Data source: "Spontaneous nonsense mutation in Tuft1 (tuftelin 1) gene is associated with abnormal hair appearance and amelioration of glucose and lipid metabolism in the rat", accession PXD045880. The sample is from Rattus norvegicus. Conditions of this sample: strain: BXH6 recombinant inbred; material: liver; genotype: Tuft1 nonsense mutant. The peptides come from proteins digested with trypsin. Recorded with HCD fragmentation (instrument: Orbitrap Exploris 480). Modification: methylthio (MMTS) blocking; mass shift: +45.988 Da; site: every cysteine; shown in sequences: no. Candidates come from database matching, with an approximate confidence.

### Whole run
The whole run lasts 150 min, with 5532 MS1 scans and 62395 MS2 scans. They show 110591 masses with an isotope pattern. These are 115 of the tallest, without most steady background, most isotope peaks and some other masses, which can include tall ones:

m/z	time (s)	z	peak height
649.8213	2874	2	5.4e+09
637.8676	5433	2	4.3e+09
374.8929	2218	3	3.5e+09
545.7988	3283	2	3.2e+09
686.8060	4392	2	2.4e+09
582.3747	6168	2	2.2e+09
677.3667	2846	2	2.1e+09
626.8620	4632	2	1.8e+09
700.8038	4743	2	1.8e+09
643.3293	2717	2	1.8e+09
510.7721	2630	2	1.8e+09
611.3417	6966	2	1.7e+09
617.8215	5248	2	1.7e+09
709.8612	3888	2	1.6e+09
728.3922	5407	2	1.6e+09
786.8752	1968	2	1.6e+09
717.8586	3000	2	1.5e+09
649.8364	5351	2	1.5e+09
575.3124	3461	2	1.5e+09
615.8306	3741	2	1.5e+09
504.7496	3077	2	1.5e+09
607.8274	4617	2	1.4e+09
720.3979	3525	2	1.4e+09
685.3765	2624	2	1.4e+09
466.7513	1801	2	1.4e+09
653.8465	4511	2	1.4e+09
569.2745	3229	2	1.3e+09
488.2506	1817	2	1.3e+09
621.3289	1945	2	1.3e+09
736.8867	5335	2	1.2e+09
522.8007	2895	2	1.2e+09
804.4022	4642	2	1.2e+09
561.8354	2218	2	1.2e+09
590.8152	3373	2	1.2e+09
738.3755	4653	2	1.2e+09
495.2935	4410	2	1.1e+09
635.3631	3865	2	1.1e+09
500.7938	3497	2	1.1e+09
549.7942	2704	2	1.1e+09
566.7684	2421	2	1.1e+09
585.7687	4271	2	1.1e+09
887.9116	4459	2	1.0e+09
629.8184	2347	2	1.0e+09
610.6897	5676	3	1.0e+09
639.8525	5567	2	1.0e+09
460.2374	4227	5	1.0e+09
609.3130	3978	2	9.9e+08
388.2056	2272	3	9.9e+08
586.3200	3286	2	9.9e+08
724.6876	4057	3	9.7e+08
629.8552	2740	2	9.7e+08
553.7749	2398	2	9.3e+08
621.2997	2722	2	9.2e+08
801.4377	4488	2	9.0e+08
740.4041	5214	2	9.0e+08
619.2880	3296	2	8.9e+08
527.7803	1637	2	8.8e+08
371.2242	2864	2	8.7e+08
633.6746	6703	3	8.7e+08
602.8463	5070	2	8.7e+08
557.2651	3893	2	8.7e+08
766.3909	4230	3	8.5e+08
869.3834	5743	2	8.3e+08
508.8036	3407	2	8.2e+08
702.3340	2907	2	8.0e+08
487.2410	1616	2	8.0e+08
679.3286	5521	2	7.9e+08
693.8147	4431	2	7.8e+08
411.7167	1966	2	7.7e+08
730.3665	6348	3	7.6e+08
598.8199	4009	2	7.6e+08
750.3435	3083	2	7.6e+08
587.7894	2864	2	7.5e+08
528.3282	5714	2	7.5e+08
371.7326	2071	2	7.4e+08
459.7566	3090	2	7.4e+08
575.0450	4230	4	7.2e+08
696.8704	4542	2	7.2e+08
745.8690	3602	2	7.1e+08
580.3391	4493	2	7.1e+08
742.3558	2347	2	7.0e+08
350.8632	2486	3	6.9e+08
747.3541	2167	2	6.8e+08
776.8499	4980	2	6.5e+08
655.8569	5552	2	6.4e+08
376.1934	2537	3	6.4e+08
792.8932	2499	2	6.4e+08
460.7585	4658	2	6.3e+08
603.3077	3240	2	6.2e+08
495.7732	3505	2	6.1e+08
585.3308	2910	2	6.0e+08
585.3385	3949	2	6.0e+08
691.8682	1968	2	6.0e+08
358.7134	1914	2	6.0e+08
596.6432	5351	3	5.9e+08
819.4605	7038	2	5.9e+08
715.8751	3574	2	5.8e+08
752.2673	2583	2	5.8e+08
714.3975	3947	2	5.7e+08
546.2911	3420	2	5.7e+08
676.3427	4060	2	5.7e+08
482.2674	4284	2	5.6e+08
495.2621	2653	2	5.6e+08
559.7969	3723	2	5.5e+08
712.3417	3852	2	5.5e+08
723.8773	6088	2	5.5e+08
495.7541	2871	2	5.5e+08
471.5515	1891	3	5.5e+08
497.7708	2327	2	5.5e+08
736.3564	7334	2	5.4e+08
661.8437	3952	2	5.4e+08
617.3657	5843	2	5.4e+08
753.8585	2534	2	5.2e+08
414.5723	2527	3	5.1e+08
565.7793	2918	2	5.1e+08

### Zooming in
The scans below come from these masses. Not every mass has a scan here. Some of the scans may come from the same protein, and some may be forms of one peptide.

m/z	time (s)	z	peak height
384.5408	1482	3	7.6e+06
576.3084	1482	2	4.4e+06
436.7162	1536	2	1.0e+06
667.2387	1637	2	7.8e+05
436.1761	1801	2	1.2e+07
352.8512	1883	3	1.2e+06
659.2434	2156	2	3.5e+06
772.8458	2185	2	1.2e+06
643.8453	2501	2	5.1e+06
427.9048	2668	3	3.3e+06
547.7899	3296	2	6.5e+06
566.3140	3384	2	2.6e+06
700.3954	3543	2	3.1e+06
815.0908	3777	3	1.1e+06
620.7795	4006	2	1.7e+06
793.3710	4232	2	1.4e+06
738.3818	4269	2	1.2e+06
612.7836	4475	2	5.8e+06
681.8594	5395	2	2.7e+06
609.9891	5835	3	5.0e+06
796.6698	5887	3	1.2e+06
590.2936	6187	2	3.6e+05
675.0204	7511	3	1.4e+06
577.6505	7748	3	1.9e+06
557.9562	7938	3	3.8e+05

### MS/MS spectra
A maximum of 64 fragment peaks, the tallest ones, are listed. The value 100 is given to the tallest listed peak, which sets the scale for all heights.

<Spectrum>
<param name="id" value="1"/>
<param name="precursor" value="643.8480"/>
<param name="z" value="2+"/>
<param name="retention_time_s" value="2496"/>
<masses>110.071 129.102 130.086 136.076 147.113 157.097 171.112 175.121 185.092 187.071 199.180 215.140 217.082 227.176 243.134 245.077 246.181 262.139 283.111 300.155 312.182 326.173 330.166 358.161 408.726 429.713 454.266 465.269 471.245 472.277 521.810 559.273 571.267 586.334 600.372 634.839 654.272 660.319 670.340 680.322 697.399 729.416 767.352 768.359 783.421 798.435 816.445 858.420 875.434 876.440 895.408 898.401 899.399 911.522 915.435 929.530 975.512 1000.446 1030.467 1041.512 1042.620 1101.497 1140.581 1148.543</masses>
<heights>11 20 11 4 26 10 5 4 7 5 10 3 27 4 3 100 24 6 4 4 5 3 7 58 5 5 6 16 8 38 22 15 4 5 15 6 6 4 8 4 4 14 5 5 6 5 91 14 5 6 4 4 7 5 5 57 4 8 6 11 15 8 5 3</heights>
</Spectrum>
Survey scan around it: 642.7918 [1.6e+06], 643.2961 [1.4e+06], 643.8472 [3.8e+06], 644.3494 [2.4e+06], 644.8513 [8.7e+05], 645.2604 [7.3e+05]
Peak labels:
147.113,y1
246.181,y2
472.277,y4
600.372,y5
729.416,y6
816.445,y7
408.726,y7(2+)
929.530,y8
465.269,y8(2+)
1042.620,y9
521.810,y9(2+)
586.334,y10(2+)
245.077,b2
358.161,b3
471.245,b4
1041.512,b9
1140.581,b10
129.102,y1-H2O
130.086,y1-NH3
454.266,y4-H2O
798.435,y7-H2O
911.522,y8-H2O
217.082,a2
330.166,a3
634.839,p-H2O(2+)
199.180,int. LL-CO
215.140,int. EL-CO
227.176,int. LL
243.134,int. EL
326.173,int. PEV
Candidates, best first:
* DELLSEKPEVK: 99%

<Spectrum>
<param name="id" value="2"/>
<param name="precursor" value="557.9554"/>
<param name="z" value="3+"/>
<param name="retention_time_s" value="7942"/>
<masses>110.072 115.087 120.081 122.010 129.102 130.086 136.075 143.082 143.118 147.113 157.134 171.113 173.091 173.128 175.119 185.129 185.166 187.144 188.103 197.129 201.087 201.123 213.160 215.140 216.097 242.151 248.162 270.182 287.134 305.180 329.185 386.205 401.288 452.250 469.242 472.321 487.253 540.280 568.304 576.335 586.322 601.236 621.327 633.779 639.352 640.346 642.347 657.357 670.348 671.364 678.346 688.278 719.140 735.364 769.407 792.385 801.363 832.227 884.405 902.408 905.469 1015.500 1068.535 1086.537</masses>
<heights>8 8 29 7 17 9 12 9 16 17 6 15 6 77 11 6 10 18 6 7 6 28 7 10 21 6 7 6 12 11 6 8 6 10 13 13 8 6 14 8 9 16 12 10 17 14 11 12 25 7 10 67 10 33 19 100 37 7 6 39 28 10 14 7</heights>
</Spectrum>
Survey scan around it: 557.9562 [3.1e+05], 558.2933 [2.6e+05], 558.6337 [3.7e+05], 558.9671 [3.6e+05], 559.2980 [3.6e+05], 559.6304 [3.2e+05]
Peak labels:
147.113,y1
248.162,y2
305.180,y3
452.250,y4
601.236,y5
688.278,y6
801.363,y7
902.408,y8
1015.500,y9
1086.537,y10
201.123,b2
487.253,b5
586.322,b6
657.357,b7
129.102,y1-H2O
130.086,y1-NH3
884.405,y8-H2O
1068.535,y10-H2O
670.348,y13-H2O(2+)
469.242,b5-H2O
568.304,b6-H2O
639.352,b7-H2O
173.128,a2
143.118,int. AV-CO
157.134,int. AL-CO
171.113,int. AV
173.091,int. TA
185.129,int. AL
187.144,int. LT-CO
188.103,int. NT-CO
197.129,int. LT-H2O
215.140,int. LT
216.097,int. NT
242.151,int. AVA
287.134,int. NTA
386.205,int. VNTA
120.081,imm F
Candidates, best first:
* TVNTAVALTLSCFGTK: 99%

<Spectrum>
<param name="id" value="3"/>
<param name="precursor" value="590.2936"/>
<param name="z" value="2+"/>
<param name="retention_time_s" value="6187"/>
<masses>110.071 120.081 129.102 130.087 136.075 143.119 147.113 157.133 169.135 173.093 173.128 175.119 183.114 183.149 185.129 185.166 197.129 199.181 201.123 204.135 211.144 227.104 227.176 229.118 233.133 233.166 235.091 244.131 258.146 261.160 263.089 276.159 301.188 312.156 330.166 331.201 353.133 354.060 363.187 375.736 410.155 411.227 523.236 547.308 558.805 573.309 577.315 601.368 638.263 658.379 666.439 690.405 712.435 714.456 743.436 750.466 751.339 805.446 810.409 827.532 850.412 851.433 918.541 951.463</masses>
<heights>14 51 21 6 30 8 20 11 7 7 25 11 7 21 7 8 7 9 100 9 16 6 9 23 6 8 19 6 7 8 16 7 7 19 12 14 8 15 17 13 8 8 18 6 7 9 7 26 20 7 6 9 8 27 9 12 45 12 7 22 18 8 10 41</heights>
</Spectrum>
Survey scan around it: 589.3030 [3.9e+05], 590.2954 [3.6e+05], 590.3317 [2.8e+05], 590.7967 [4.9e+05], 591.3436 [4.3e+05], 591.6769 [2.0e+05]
Peak labels:
147.113,y1
204.135,y2
353.133,y3
410.155,y4
523.236,y5
638.263,y6
751.339,y7
850.412,y8
951.463,y9
229.118,b2
330.166,b3
129.102,y1-H2O
130.087,y1-NH3
312.156,b3-H2O
411.227,b4-H2O
201.123,a2
Candidates, best first:
* DITVLDLGCGK: 99%

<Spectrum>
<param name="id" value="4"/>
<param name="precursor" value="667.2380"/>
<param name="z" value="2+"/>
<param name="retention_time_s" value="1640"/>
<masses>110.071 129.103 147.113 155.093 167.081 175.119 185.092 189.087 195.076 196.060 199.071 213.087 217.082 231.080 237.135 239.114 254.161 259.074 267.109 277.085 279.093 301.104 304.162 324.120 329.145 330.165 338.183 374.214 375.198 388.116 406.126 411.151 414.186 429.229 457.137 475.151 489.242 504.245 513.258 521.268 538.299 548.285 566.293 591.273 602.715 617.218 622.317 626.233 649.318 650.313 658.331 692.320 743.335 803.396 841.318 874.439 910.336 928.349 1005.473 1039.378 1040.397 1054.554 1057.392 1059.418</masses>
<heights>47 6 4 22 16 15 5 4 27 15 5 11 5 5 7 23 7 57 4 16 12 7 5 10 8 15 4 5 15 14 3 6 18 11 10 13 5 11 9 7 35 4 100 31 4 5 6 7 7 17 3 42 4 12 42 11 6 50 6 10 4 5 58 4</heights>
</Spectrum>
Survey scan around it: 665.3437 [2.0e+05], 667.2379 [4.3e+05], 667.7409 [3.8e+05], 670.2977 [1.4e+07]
Peak labels:
175.119,y1
304.162,y2
375.198,y3
504.245,y4
591.273,y5
692.320,y6
841.318,y7
928.349,y8
1057.392,y9
602.715,y10(2+)
277.085,b2
406.126,b3
910.336,y8-H2O
1039.378,y9-H2O
213.087,b2-CH4SO
259.074,b2-H2O
388.116,b3-H2O
475.151,b4-H2O
189.087,int. TS
199.071,int. ES-H2O
217.082,int. ES
Candidates, best first:
* EM(ox)ESCTSEAER: 99%

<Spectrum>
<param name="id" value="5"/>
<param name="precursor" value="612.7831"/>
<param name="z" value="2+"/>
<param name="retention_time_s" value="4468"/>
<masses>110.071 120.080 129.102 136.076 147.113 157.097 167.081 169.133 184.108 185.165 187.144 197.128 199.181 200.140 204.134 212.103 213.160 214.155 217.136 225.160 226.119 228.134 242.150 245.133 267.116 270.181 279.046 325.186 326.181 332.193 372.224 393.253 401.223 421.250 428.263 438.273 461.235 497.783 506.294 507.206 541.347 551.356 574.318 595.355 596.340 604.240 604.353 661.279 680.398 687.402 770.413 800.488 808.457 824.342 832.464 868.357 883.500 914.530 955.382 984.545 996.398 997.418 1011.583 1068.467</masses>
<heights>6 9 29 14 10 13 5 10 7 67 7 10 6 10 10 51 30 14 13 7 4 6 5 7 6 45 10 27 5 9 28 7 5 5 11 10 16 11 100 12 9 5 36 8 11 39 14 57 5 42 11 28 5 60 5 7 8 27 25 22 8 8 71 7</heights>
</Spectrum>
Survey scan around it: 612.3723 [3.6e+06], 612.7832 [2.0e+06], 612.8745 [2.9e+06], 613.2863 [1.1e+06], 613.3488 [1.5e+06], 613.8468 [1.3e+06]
Peak labels:
147.113,y1
204.134,y2
507.206,y5
661.279,y7
824.342,y8
955.382,y9
1068.467,y10
157.097,b2
270.181,b3
401.223,b4
129.102,a2
136.076,imm Y
Candidates, best first:
* GVLMYGPPGCGK: 99%

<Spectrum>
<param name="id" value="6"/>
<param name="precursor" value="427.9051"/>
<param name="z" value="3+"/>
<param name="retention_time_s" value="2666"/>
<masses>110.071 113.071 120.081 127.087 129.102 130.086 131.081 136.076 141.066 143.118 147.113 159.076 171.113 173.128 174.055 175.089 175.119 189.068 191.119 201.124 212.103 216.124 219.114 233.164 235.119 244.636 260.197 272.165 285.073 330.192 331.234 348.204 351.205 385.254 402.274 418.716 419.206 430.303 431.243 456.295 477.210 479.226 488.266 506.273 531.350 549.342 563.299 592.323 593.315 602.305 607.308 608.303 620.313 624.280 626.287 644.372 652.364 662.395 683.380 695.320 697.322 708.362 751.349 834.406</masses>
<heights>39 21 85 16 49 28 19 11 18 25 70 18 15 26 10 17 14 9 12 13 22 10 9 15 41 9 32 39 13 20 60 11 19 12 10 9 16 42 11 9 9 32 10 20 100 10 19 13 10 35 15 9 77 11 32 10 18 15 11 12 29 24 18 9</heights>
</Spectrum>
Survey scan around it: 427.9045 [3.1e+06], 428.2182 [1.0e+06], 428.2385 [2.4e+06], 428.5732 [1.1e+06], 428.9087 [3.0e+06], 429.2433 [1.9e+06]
Peak labels:
147.113,y1
260.197,y2
331.234,y3
430.303,y4
531.350,y5
662.395,y6
235.119,b2
348.204,b3
506.273,b5
563.299,b6
620.313,b7
751.349,b8
129.102,y1-H2O
130.086,y1-NH3
351.205,y7-H2O(2+)
330.192,b3-H2O
431.243,b4-H2O
216.124,b4-H2O(2+)
488.266,b5-H2O
244.636,b5-H2O(2+)
602.305,b7-H2O
592.323,a7
131.081,int. TG-CO
141.066,int. TG-H2O
143.118,int. VA-CO
159.076,int. TG
171.113,int. VA
173.128,int. TV-CO
189.068,int. GM
201.124,int. TV
110.071,imm H
Candidates, best first:
* HPLTGGGMTVALK: 99%

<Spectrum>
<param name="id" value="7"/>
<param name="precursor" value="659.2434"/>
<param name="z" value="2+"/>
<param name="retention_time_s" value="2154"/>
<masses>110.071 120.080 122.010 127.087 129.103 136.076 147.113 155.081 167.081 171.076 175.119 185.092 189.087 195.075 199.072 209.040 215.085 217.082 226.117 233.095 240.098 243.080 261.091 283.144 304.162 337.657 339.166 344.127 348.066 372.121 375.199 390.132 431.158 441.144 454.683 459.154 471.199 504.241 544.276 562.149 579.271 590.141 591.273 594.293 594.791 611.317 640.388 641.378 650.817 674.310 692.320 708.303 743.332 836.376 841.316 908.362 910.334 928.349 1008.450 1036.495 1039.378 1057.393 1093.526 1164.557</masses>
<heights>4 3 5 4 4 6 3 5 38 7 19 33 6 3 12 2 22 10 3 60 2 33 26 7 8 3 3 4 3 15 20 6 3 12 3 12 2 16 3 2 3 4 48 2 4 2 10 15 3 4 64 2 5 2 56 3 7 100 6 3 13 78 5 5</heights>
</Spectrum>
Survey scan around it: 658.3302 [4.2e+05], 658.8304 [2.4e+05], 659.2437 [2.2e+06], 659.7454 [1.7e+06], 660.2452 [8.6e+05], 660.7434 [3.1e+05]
Against scan 4, the neutral mass is about 15.99 Da lighter. Shared peaks include scan 4's y2, y3, y4, y5, y6, y7, y8 and y9. Moved by the same mass: scan 4's b2 to 261.091, b3 to 390.132.
Peak labels:
175.119,y1
304.162,y2
375.199,y3
504.241,y4
591.273,y5
692.320,y6
841.316,y7
928.349,y8
1057.393,y9
261.091,b2
390.132,b3
674.310,y6-H2O
337.657,y6-H2O(2+)
910.334,y8-H2O
1039.378,y9-H2O
243.080,b2-H2O
372.121,b3-H2O
459.154,b4-H2O
233.095,a2
171.076,int. TS-H2O
189.087,int. TS
199.072,int. ES-H2O
217.082,int. ES
Candidates, best first:
* EMESCTSEAER: 99%

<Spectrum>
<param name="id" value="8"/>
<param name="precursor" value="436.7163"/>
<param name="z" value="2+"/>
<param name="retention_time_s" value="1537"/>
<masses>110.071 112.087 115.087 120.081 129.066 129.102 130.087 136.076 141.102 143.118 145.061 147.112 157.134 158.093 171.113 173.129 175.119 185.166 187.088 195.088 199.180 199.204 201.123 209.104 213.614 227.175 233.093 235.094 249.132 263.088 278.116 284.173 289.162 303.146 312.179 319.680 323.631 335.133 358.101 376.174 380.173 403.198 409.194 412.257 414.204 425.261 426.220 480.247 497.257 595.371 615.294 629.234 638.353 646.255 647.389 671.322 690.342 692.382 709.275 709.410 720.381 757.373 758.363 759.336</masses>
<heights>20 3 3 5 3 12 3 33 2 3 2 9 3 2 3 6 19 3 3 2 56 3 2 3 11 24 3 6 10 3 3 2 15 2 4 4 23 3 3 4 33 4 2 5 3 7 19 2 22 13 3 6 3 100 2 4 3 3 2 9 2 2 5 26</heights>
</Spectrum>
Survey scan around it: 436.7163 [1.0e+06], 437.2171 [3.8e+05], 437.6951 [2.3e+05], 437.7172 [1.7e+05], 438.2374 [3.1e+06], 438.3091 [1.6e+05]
Peak labels:
175.119,y1
289.162,y3
426.220,y4
213.614,y4(2+)
497.257,y5
249.132,y5(2+)
646.255,y6
323.631,y6(2+)
759.336,y7
380.173,y7(2+)
227.175,b2
376.174,b3
158.093,y1-NH3
409.194,y4-NH3
629.234,y6-NH3
199.180,a2
195.088,int. HG
209.104,int. AH
235.094,int. LC-CO
263.088,int. LC
358.101,int. CAH
110.071,imm H
112.087,imm R-NH3
Candidates, best first:
* ILCAHGGR: 99%
Apparently also in the isolation window: YNGLIHR, 2+, precursor 436.74. Ions: b2 278.116, y2 312.179, b3 335.133, y3 425.261, y5 595.371, y6 709.410

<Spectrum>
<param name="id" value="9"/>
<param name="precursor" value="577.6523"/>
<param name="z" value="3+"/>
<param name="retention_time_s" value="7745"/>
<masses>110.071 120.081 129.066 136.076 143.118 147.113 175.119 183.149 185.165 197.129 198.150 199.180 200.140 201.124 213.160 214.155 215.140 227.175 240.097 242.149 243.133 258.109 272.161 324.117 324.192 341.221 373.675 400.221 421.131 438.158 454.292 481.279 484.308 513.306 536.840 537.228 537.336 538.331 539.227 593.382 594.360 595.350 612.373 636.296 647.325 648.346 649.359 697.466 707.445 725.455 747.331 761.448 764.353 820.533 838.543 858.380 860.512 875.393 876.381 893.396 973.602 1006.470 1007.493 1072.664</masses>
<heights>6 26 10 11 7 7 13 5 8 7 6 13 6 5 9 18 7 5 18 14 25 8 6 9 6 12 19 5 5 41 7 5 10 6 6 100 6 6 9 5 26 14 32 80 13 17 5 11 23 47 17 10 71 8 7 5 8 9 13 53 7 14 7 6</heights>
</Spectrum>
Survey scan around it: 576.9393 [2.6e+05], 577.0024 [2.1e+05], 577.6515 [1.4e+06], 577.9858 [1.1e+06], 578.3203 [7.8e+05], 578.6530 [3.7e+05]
Peak labels:
175.119,y1
324.117,y2
438.158,y3
537.228,y4
636.296,y5
764.353,y6
893.396,y7
242.149,b2
341.221,b3
612.373,b6
725.455,b7
838.543,b8
421.131,y3-NH3
747.331,y6-NH3
875.393,y7-H2O
324.192,b3-NH3
537.336,b5-H2O
594.360,b6-H2O
595.350,b6-NH3
707.445,b7-H2O
820.533,b8-H2O
214.155,a2
185.165,int. IV-CO
197.129,int. LT-H2O
199.180,int. IL-CO
213.160,int. IV
215.140,int. LT
227.175,int. IL
240.097,int. EQ-H2O
243.133,int. LE
258.109,int. EQ
272.161,int. LTG
Candidates, best first:
* QIVLTGILEQVVNCR: 99%

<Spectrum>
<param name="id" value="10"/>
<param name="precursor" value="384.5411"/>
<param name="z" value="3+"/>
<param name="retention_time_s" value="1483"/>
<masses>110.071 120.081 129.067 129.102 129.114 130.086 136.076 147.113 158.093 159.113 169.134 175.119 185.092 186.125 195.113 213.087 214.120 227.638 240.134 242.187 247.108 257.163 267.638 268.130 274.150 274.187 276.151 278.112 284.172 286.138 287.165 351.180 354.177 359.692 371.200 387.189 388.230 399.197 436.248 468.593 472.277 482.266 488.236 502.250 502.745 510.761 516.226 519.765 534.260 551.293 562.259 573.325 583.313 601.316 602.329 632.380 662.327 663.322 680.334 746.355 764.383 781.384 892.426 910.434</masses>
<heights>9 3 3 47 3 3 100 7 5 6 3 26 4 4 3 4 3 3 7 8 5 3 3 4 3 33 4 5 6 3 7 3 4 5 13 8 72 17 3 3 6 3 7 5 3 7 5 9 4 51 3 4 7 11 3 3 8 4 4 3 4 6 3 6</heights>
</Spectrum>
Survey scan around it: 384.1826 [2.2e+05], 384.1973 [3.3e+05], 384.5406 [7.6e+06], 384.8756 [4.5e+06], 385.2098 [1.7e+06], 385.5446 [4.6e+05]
Peak labels:
175.119,y1
274.187,y2
388.230,y3
551.293,y4
276.151,y4(2+)
680.334,y5
781.384,y6
910.434,y7
519.765,y8(2+)
242.187,b2
472.277,b4
601.316,b5
764.383,b6
158.093,y1-NH3
257.163,y2-NH3
371.200,y3-NH3
267.638,y4-NH3(2+)
662.327,y5-H2O
510.761,y8-H2O(2+)
227.638,b4-H2O(2+)
583.313,b5-H2O
573.325,a5
186.125,int. NV-CO
214.120,int. NV
278.112,int. YN
488.236,int. KETE
129.114,imm R
136.076,imm Y
Candidates, best first:
* LKETEYNVR: 99%

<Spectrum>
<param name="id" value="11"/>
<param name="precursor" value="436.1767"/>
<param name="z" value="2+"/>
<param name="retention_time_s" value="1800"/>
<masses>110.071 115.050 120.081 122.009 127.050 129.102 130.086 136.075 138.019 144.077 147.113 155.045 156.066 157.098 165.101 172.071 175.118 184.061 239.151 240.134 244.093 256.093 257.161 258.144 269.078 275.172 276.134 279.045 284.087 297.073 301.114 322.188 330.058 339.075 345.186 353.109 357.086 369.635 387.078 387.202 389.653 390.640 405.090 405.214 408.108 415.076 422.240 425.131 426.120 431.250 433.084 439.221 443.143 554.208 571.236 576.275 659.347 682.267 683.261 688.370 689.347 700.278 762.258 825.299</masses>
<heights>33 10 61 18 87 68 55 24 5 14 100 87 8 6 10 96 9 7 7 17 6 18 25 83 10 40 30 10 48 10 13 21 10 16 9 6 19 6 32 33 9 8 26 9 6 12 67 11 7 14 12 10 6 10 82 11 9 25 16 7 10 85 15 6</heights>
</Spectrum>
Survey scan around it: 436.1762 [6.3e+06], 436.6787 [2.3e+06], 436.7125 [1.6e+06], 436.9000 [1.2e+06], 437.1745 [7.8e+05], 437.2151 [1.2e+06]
Peak labels:
147.113,y1
275.172,y2
422.240,y3
571.236,y4
700.278,y5
172.071,b2
301.114,b3
129.102,y1-H2O
130.086,y1-NH3
257.161,y2-H2O
258.144,y2-NH3
405.214,y3-NH3
554.208,y4-NH3
682.267,y5-H2O
155.045,b2-NH3
284.087,b3-NH3
433.084,b4-NH3
144.077,a2
244.093,int. NE
269.078,int. CF-CO
276.134,int. FQ
279.045,int. EC
297.073,int. CF
425.131,int. CFQ
120.081,imm F
Candidates, best first:
* GNECFQK: 99%

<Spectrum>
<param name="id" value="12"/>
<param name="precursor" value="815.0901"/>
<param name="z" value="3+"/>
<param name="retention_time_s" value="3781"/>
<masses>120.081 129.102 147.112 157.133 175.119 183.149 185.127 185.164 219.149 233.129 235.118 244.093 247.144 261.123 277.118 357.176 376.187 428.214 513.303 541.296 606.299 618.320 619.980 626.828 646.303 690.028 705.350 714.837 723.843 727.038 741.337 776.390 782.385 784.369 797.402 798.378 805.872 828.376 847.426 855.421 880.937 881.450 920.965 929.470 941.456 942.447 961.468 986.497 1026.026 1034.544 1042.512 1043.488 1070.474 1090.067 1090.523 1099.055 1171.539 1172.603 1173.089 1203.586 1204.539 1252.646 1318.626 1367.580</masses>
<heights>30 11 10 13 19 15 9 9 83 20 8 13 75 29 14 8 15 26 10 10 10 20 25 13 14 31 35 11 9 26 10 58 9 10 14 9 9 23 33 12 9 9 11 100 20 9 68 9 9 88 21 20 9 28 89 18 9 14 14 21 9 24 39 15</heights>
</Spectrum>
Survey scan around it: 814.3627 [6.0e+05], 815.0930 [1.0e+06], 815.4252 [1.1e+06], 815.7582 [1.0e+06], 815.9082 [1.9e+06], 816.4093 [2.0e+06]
Peak labels:
147.112,y1
741.337,y6
828.376,y7
941.456,y8
1042.512,y9
1252.646,y11
626.828,y11(2+)
880.937,y15(2+)
929.470,y16(2+)
1034.544,y18(2+)
690.028,y18(3+)
1099.055,y19(2+)
1172.603,y20(2+)
247.144,b2
376.187,b3
129.102,y1-H2O
618.320,y11-NH3(2+)
920.965,y16-NH3(2+)
1026.026,y18-NH3(2+)
1090.067,y19-H2O(2+)
219.149,a2
235.118,int. PH
244.093,int. EN
277.118,int. FE
606.299,int. PHENK
120.081,imm F
Candidates, best first:
* VFEPLPHENKPLTLSSYQTDK: 99%

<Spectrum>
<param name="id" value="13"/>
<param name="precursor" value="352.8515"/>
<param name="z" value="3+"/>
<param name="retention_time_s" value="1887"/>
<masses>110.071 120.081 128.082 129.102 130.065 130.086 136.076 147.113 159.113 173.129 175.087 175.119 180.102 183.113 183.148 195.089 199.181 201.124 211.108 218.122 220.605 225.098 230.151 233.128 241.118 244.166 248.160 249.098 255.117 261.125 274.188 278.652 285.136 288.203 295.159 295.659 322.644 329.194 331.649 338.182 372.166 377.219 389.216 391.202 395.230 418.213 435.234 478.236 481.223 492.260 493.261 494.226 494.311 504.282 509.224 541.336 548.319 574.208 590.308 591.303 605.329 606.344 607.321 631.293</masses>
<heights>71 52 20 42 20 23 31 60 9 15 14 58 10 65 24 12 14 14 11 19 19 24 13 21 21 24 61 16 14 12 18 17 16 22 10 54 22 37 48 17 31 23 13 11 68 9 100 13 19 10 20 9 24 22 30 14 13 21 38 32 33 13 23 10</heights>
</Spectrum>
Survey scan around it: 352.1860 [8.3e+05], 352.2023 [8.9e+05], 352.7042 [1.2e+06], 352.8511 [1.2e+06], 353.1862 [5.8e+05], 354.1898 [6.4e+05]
Peak labels:
175.119,y1
338.182,y2
435.234,y3
218.122,y3(2+)
548.319,y4
225.098,b2
372.166,b3
509.224,b4
255.117,b4(2+)
110.071,imm H
120.081,imm F
136.076,imm Y
Candidates, best first:
* SHFHLPYR: 99%

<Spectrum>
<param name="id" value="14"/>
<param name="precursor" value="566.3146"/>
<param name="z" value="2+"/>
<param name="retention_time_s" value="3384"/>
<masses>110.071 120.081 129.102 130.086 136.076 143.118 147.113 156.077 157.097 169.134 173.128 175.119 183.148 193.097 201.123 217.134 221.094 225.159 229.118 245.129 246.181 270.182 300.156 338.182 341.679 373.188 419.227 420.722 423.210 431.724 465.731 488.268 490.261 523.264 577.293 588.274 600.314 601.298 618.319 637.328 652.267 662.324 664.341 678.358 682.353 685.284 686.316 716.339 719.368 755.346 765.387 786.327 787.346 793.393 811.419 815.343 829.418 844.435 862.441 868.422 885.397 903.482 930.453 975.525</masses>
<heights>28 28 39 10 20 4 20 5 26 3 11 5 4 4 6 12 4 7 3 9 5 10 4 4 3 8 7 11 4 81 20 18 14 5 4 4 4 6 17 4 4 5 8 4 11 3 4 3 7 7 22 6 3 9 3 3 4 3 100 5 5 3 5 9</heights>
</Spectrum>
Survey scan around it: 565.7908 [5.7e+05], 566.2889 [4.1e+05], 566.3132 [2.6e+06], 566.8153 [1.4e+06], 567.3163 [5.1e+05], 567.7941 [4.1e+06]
Peak labels:
147.113,y1
419.227,y4
490.261,y5
618.319,y6
765.387,y7
862.441,y8
431.724,y8(2+)
975.525,y9
488.268,y9(2+)
157.097,b2
270.182,b3
130.086,y1-NH3
600.314,y6-H2O
601.298,y6-NH3
844.435,y8-H2O
423.210,y8-NH3(2+)
129.102,a2
217.134,int. PF-CO
245.129,int. PF
373.188,int. PFQ
588.274,int. PFQAGS
120.081,imm F
Candidates, best first:
* GVLPFQAGSQK: 99%

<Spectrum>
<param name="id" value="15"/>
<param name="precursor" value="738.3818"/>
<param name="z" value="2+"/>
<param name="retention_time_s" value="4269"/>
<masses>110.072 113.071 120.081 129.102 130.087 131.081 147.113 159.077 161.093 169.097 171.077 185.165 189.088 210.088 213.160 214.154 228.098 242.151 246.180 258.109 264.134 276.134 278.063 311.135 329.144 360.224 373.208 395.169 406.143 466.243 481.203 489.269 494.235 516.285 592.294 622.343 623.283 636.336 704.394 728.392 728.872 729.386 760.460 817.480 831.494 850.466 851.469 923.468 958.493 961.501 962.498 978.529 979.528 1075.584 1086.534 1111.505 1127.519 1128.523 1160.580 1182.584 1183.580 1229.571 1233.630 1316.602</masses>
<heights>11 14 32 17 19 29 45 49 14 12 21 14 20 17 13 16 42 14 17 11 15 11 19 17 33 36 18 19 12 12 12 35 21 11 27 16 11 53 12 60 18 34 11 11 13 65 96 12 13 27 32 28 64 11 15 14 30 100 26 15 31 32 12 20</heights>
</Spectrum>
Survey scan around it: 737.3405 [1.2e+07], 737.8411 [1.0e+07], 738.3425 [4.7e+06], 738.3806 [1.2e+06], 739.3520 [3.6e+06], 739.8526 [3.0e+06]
Peak labels:
147.113,y1
360.224,y3
728.392,y7
1075.584,y10
622.343,y12(2+)
129.102,y1-H2O
130.087,y1-NH3
516.285,y5-H2O
729.386,p-H2O(2+)
120.081,imm F
Candidates, best first:
* TMPASFLPPSSVNK: 90%
Apparently also in the isolation window: ASSTCQLTFENVK, 2+, precursor 737.34. Ions: b2 159.077, y2 246.180, y4 489.269, y5 636.336, y7 850.466, y8 978.529, y9 1127.519

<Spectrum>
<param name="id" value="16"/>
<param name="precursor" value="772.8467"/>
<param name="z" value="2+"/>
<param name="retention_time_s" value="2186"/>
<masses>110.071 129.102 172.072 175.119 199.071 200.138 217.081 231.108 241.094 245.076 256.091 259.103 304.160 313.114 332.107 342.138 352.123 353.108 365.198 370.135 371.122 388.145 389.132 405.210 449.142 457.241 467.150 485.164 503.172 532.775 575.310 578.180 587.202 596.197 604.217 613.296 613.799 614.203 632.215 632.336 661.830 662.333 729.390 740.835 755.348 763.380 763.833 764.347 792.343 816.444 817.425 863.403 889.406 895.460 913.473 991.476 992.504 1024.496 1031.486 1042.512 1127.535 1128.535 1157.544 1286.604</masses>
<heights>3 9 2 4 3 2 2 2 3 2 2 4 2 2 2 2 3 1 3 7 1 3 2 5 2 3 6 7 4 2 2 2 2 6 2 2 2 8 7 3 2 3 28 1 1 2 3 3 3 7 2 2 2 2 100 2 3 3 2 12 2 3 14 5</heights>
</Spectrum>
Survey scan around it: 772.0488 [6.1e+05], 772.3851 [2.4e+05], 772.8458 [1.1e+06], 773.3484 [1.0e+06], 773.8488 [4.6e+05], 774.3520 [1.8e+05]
Peak labels:
175.119,y1
304.160,y2
405.210,y3
575.310,y5
632.336,y6
729.390,y7
913.473,y9
457.241,y9(2+)
1042.512,y10
1157.544,y11
172.072,b3
259.103,b4
388.145,b5
503.172,b6
632.215,b7
895.460,y9-H2O
1024.496,y10-H2O
241.094,b4-H2O
370.135,b5-H2O
485.164,b6-H2O
614.203,b7-H2O
231.108,a4
604.217,a7
763.833,p-H2O(2+)
199.071,int. SE-H2O
217.081,int. SE
245.076,int. ED
332.107,int. SED
389.132,int. GSED
Candidates, best first:
* GGGSEDEPSPGGLTER: 99%

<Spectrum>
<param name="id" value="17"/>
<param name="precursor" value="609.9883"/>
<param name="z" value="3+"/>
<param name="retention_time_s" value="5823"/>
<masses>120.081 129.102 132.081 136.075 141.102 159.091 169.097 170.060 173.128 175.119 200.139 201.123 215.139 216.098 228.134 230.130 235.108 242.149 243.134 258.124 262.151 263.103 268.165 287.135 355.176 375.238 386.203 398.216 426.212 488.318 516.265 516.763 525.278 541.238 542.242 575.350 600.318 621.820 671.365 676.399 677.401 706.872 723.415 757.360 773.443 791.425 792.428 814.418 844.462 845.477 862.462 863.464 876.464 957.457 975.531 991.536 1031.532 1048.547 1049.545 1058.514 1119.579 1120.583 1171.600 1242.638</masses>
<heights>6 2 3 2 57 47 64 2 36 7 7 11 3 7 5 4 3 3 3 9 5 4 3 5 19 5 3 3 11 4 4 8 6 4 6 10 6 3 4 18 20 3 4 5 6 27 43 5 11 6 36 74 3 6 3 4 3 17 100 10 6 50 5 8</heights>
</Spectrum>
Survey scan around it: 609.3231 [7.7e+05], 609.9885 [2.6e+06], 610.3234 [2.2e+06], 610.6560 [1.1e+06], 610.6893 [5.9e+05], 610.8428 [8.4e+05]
Against scan 2, this peptide measures about 156.10 Da heavier. Shared peaks include that scan's b2. Shifted by that mass: that scan's y7 to 957.457 (y8 here), y8 to 1058.514 (y9 here), y9 to 1171.600 (y10 here), y10 to 1242.638 (y11 here).
Peak labels:
175.119,y1
957.457,y8
1058.514,y9
1171.600,y10
1242.638,y11
621.820,y11(2+)
706.872,y13(2+)
814.418,y15(2+)
201.123,b2
173.128,a2
120.081,imm F
Candidates, best first:
* TVNTAVALTLSCFGTKR: 90%

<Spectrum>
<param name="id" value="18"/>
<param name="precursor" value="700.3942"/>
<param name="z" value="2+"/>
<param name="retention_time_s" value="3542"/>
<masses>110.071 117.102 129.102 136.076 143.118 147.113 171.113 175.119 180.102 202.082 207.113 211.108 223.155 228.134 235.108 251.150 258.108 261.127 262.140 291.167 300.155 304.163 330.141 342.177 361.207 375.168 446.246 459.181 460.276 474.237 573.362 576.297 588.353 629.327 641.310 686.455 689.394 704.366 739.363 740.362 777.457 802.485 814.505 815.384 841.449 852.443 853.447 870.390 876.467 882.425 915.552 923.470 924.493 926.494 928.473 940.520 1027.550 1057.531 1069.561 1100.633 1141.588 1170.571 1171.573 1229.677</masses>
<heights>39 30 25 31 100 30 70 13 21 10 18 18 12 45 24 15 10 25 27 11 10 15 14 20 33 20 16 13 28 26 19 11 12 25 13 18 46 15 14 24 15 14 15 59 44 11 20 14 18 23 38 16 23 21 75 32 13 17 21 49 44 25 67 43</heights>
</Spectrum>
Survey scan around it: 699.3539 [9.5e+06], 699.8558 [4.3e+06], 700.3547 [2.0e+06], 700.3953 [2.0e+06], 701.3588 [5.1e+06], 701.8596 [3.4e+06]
Peak labels:
147.113,y1
262.140,y2
361.207,y3
460.276,y4
573.362,y5
814.505,y7
915.552,y8
1100.633,y10
1229.677,y11
171.113,b2
300.155,b3
940.520,b9
129.102,y1-H2O
143.118,a2
Candidates, best first:
* AVEGQTQLLVVDK: 99%
Apparently also in the isolation window: IM(ox)NVIGEPIDER, 2+, precursor 701.36. Ions: y1 175.119, b2 261.127, y2 304.163, b3 375.168, b4 474.237, y5 629.327, y8 928.473, y9 1027.550, y10 1141.588

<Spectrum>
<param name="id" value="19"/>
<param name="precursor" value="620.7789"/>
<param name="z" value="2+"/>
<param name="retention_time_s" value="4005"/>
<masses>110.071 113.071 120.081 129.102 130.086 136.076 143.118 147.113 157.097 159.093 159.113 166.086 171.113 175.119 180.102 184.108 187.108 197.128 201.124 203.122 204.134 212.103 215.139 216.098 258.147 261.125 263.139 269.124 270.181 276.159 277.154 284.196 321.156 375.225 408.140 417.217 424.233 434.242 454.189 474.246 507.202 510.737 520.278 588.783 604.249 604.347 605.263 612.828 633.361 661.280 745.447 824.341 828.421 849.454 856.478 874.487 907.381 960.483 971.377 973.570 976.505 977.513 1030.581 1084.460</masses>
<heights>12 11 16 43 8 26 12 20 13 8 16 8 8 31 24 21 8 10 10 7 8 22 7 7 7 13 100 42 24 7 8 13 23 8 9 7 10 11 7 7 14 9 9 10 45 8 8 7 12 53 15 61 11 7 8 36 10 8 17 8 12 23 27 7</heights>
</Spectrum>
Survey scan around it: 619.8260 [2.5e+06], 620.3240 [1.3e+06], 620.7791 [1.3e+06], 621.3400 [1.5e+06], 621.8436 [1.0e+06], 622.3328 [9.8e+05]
Compared with scan 5, the neutral mass is about 15.99 Da heavier. Recurring here: scan 5's b2, b3, y1, y2, y5, y7 and y8. Shifted by that mass: that scan's b4 to 417.217, y9 to 971.377, y10 to 1084.460.
Peak labels:
147.113,y1
204.134,y2
507.202,y5
661.280,y7
824.341,y8
971.377,y9
1084.460,y10
157.097,b2
270.181,b3
417.217,b4
130.086,y1-NH3
187.108,y2-NH3
907.381,y9-CH4SO
129.102,a2
588.783,p-CH4SO(2+)
136.076,imm Y
Candidates, best first:
* GVLM(ox)YGPPGCGK: 99%

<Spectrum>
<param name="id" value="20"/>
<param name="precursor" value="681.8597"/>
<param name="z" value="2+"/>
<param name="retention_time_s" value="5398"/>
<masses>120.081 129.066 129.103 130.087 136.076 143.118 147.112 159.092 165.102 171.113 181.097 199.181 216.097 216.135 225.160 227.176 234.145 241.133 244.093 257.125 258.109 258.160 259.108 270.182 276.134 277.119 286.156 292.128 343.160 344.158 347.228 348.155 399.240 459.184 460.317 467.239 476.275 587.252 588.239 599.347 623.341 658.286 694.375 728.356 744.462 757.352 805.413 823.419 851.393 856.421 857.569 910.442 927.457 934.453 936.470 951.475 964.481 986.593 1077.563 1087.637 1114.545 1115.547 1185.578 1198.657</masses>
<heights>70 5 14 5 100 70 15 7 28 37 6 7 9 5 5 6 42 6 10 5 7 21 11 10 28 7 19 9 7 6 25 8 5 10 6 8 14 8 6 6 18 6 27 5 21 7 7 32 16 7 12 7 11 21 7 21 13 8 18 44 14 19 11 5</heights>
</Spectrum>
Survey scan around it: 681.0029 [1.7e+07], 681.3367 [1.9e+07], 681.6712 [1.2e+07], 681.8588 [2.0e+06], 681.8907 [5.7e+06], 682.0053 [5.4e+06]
Peak labels:
147.112,y1
851.393,y8
964.481,y9
1077.563,y10
286.156,b2
399.240,b3
599.347,b5
129.103,y1-H2O
130.087,y1-NH3
258.160,a2
159.092,imm W
Candidates, best first:
* WVLLSMSENVGK: 90%

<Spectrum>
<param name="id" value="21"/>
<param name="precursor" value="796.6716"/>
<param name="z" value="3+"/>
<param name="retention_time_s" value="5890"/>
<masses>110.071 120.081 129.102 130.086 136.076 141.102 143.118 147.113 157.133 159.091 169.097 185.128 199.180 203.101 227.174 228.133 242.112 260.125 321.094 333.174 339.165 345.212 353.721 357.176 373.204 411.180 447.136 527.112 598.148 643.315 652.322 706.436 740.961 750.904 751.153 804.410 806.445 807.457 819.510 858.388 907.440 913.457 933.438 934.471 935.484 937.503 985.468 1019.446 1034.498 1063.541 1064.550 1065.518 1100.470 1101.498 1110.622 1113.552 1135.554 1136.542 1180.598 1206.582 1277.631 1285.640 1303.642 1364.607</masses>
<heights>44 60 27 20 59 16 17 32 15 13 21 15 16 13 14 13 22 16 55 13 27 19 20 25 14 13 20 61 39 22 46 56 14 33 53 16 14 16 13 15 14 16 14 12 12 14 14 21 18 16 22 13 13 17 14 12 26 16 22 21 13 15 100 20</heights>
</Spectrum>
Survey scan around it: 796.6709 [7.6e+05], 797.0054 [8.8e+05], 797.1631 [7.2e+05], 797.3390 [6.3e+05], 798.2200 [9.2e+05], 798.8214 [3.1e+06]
Peak labels:
147.113,y1
333.174,y3
804.410,y7
1034.498,y9
1135.554,y10
1206.582,y11
1303.642,y12
652.322,y12(2+)
321.094,b2
527.112,b4
598.148,b5
129.102,y1-H2O
130.086,y1-NH3
643.315,y12-H2O(2+)
242.112,int. SAT-H2O
260.125,int. SAT
357.176,int. PSAT
Candidates, best first:
* (ac)-MM(ox)CGAPSATMPATTETQEIADK: 65%
* (ac)-M(ox)MCGAPSATMPATTETQEIADK: 30%

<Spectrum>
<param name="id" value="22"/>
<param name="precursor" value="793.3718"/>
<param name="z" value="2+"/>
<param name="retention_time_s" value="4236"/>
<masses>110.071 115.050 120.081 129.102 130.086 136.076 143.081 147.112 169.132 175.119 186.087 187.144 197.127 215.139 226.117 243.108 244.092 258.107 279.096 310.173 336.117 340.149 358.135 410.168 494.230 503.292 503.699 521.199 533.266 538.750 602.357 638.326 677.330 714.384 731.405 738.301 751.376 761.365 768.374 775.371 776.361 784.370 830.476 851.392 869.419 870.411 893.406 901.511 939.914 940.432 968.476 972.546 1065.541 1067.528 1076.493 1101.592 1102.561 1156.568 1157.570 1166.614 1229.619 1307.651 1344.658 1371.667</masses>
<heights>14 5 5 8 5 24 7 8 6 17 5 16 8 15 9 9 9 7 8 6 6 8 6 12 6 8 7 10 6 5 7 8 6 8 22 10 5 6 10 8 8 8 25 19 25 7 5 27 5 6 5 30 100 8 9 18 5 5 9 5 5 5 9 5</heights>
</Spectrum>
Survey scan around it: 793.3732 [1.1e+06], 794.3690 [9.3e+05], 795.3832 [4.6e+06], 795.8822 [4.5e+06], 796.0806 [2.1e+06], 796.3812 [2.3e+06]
Peak labels:
175.119,y1
768.374,y6
869.419,y7
968.476,y8
1065.541,y9
533.266,y9(2+)
1307.651,y12
279.096,b2
336.117,b3
521.199,b5
851.392,y7-H2O
784.370,p-H2O(2+)
243.108,int. GGQ
358.135,int. DGGQ
136.076,imm Y
Candidates, best first:
* YDGGQPVTGYLMER: 99%

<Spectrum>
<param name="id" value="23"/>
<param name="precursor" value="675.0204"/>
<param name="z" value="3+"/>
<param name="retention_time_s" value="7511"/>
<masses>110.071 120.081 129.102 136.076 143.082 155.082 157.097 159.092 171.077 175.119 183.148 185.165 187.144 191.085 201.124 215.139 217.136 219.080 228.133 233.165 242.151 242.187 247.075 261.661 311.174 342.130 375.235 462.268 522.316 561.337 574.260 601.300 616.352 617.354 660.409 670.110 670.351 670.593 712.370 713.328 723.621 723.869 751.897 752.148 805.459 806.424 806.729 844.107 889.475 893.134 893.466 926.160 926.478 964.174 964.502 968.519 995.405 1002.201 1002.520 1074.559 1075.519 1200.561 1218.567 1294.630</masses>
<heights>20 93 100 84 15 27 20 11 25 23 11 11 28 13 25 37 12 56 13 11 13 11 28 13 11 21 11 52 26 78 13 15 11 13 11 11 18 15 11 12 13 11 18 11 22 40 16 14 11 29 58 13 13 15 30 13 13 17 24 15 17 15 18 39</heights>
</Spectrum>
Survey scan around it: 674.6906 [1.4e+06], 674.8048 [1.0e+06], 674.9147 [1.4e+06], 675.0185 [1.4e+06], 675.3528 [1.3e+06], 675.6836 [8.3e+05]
Peak labels:
175.119,y1
375.235,y3
462.268,y4
561.337,y5
805.459,y7
1294.630,y12
247.075,b2
601.300,b6
968.519,b10
1218.567,b12
889.475,y8-NH3
712.370,b7-NH3
1200.561,b12-H2O
219.080,a2
242.151,int. AGL
Candidates, best first:
* DMAGLLKPAACTMLVSSLR: 90%

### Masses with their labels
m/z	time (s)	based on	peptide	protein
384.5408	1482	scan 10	LKETEYNVR	Arg1
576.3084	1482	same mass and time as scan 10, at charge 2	LKETEYNVR	Arg1
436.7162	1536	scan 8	ILCAHGGR	Zc3hav1
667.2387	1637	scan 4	EM(ox)ESCTSEAER	Prodh
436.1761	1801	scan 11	GNECFQK	Stip1
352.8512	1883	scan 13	SHFHLPYR	Zc3hav1
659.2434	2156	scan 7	EMESCTSEAER	Prodh
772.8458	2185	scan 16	GGGSEDEPSPGGLTER	Rnmt
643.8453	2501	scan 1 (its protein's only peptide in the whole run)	DELLSEKPEVK	Nfia (rests on one peptide)
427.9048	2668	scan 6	HPLTGGGMTVALK	Sqle
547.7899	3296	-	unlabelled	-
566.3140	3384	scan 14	GVLPFQAGSQK	Zc3hav1
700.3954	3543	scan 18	AVEGQTQLLVVDK	Nherf2
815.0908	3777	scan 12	VFEPLPHENKPLTLSSYQTDK	Cstb
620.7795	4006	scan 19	GVLM(ox)YGPPGCGK	Psmc4
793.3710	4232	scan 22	YDGGQPVTGYLMER	Mybpc2
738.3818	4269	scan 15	TMPASFLPPSSVNK	Sqle
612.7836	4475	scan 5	GVLMYGPPGCGK	Psmc4
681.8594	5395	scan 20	WVLLSMSENVGK	Mbl2
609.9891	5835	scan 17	TVNTAVALTLSCFGTKR	Arg1
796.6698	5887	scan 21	(ac)-MM(ox)CGAPSATMPATTETQEIADK (site uncertain)	Cstb
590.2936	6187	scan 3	DITVLDLGCGK	Rnmt
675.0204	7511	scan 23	DMAGLLKPAACTMLVSSLR	Pc
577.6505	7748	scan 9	QIVLTGILEQVVNCR	Vps35
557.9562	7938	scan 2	TVNTAVALTLSCFGTK	Arg1

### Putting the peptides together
- Scans 2, 10 and 17: 3 peptides of Arginase-1 (Arg1, P07824). These scans cover residues 40-48 and 292-308 of its 323 residues.
- Scans 3 and 16: 2 peptides of mRNA cap guanine-N(7) methyltransferase (Rnmt, Q5U2U7). These scans cover residues 91-106 and 183-193 of its 461 residues.
- Scans 6 and 15: 2 peptides of Squalene monooxygenase (Sqle, P52020). These scans cover residues 386-399 and 413-425 of its 573 residues.
- Scans 8, 13 and 14: 3 peptides of Zinc finger CCCH-type antiviral protein 1 (Zc3hav1, Q8K3Y6). These scans cover residues 13-20, 607-614 and 725-735 of its 776 residues.
- Scans 12 and 21: 2 peptides of Cystatin-B (Cstb, P01041). These scans cover residues 1-22 and 69-89 of its 98 residues.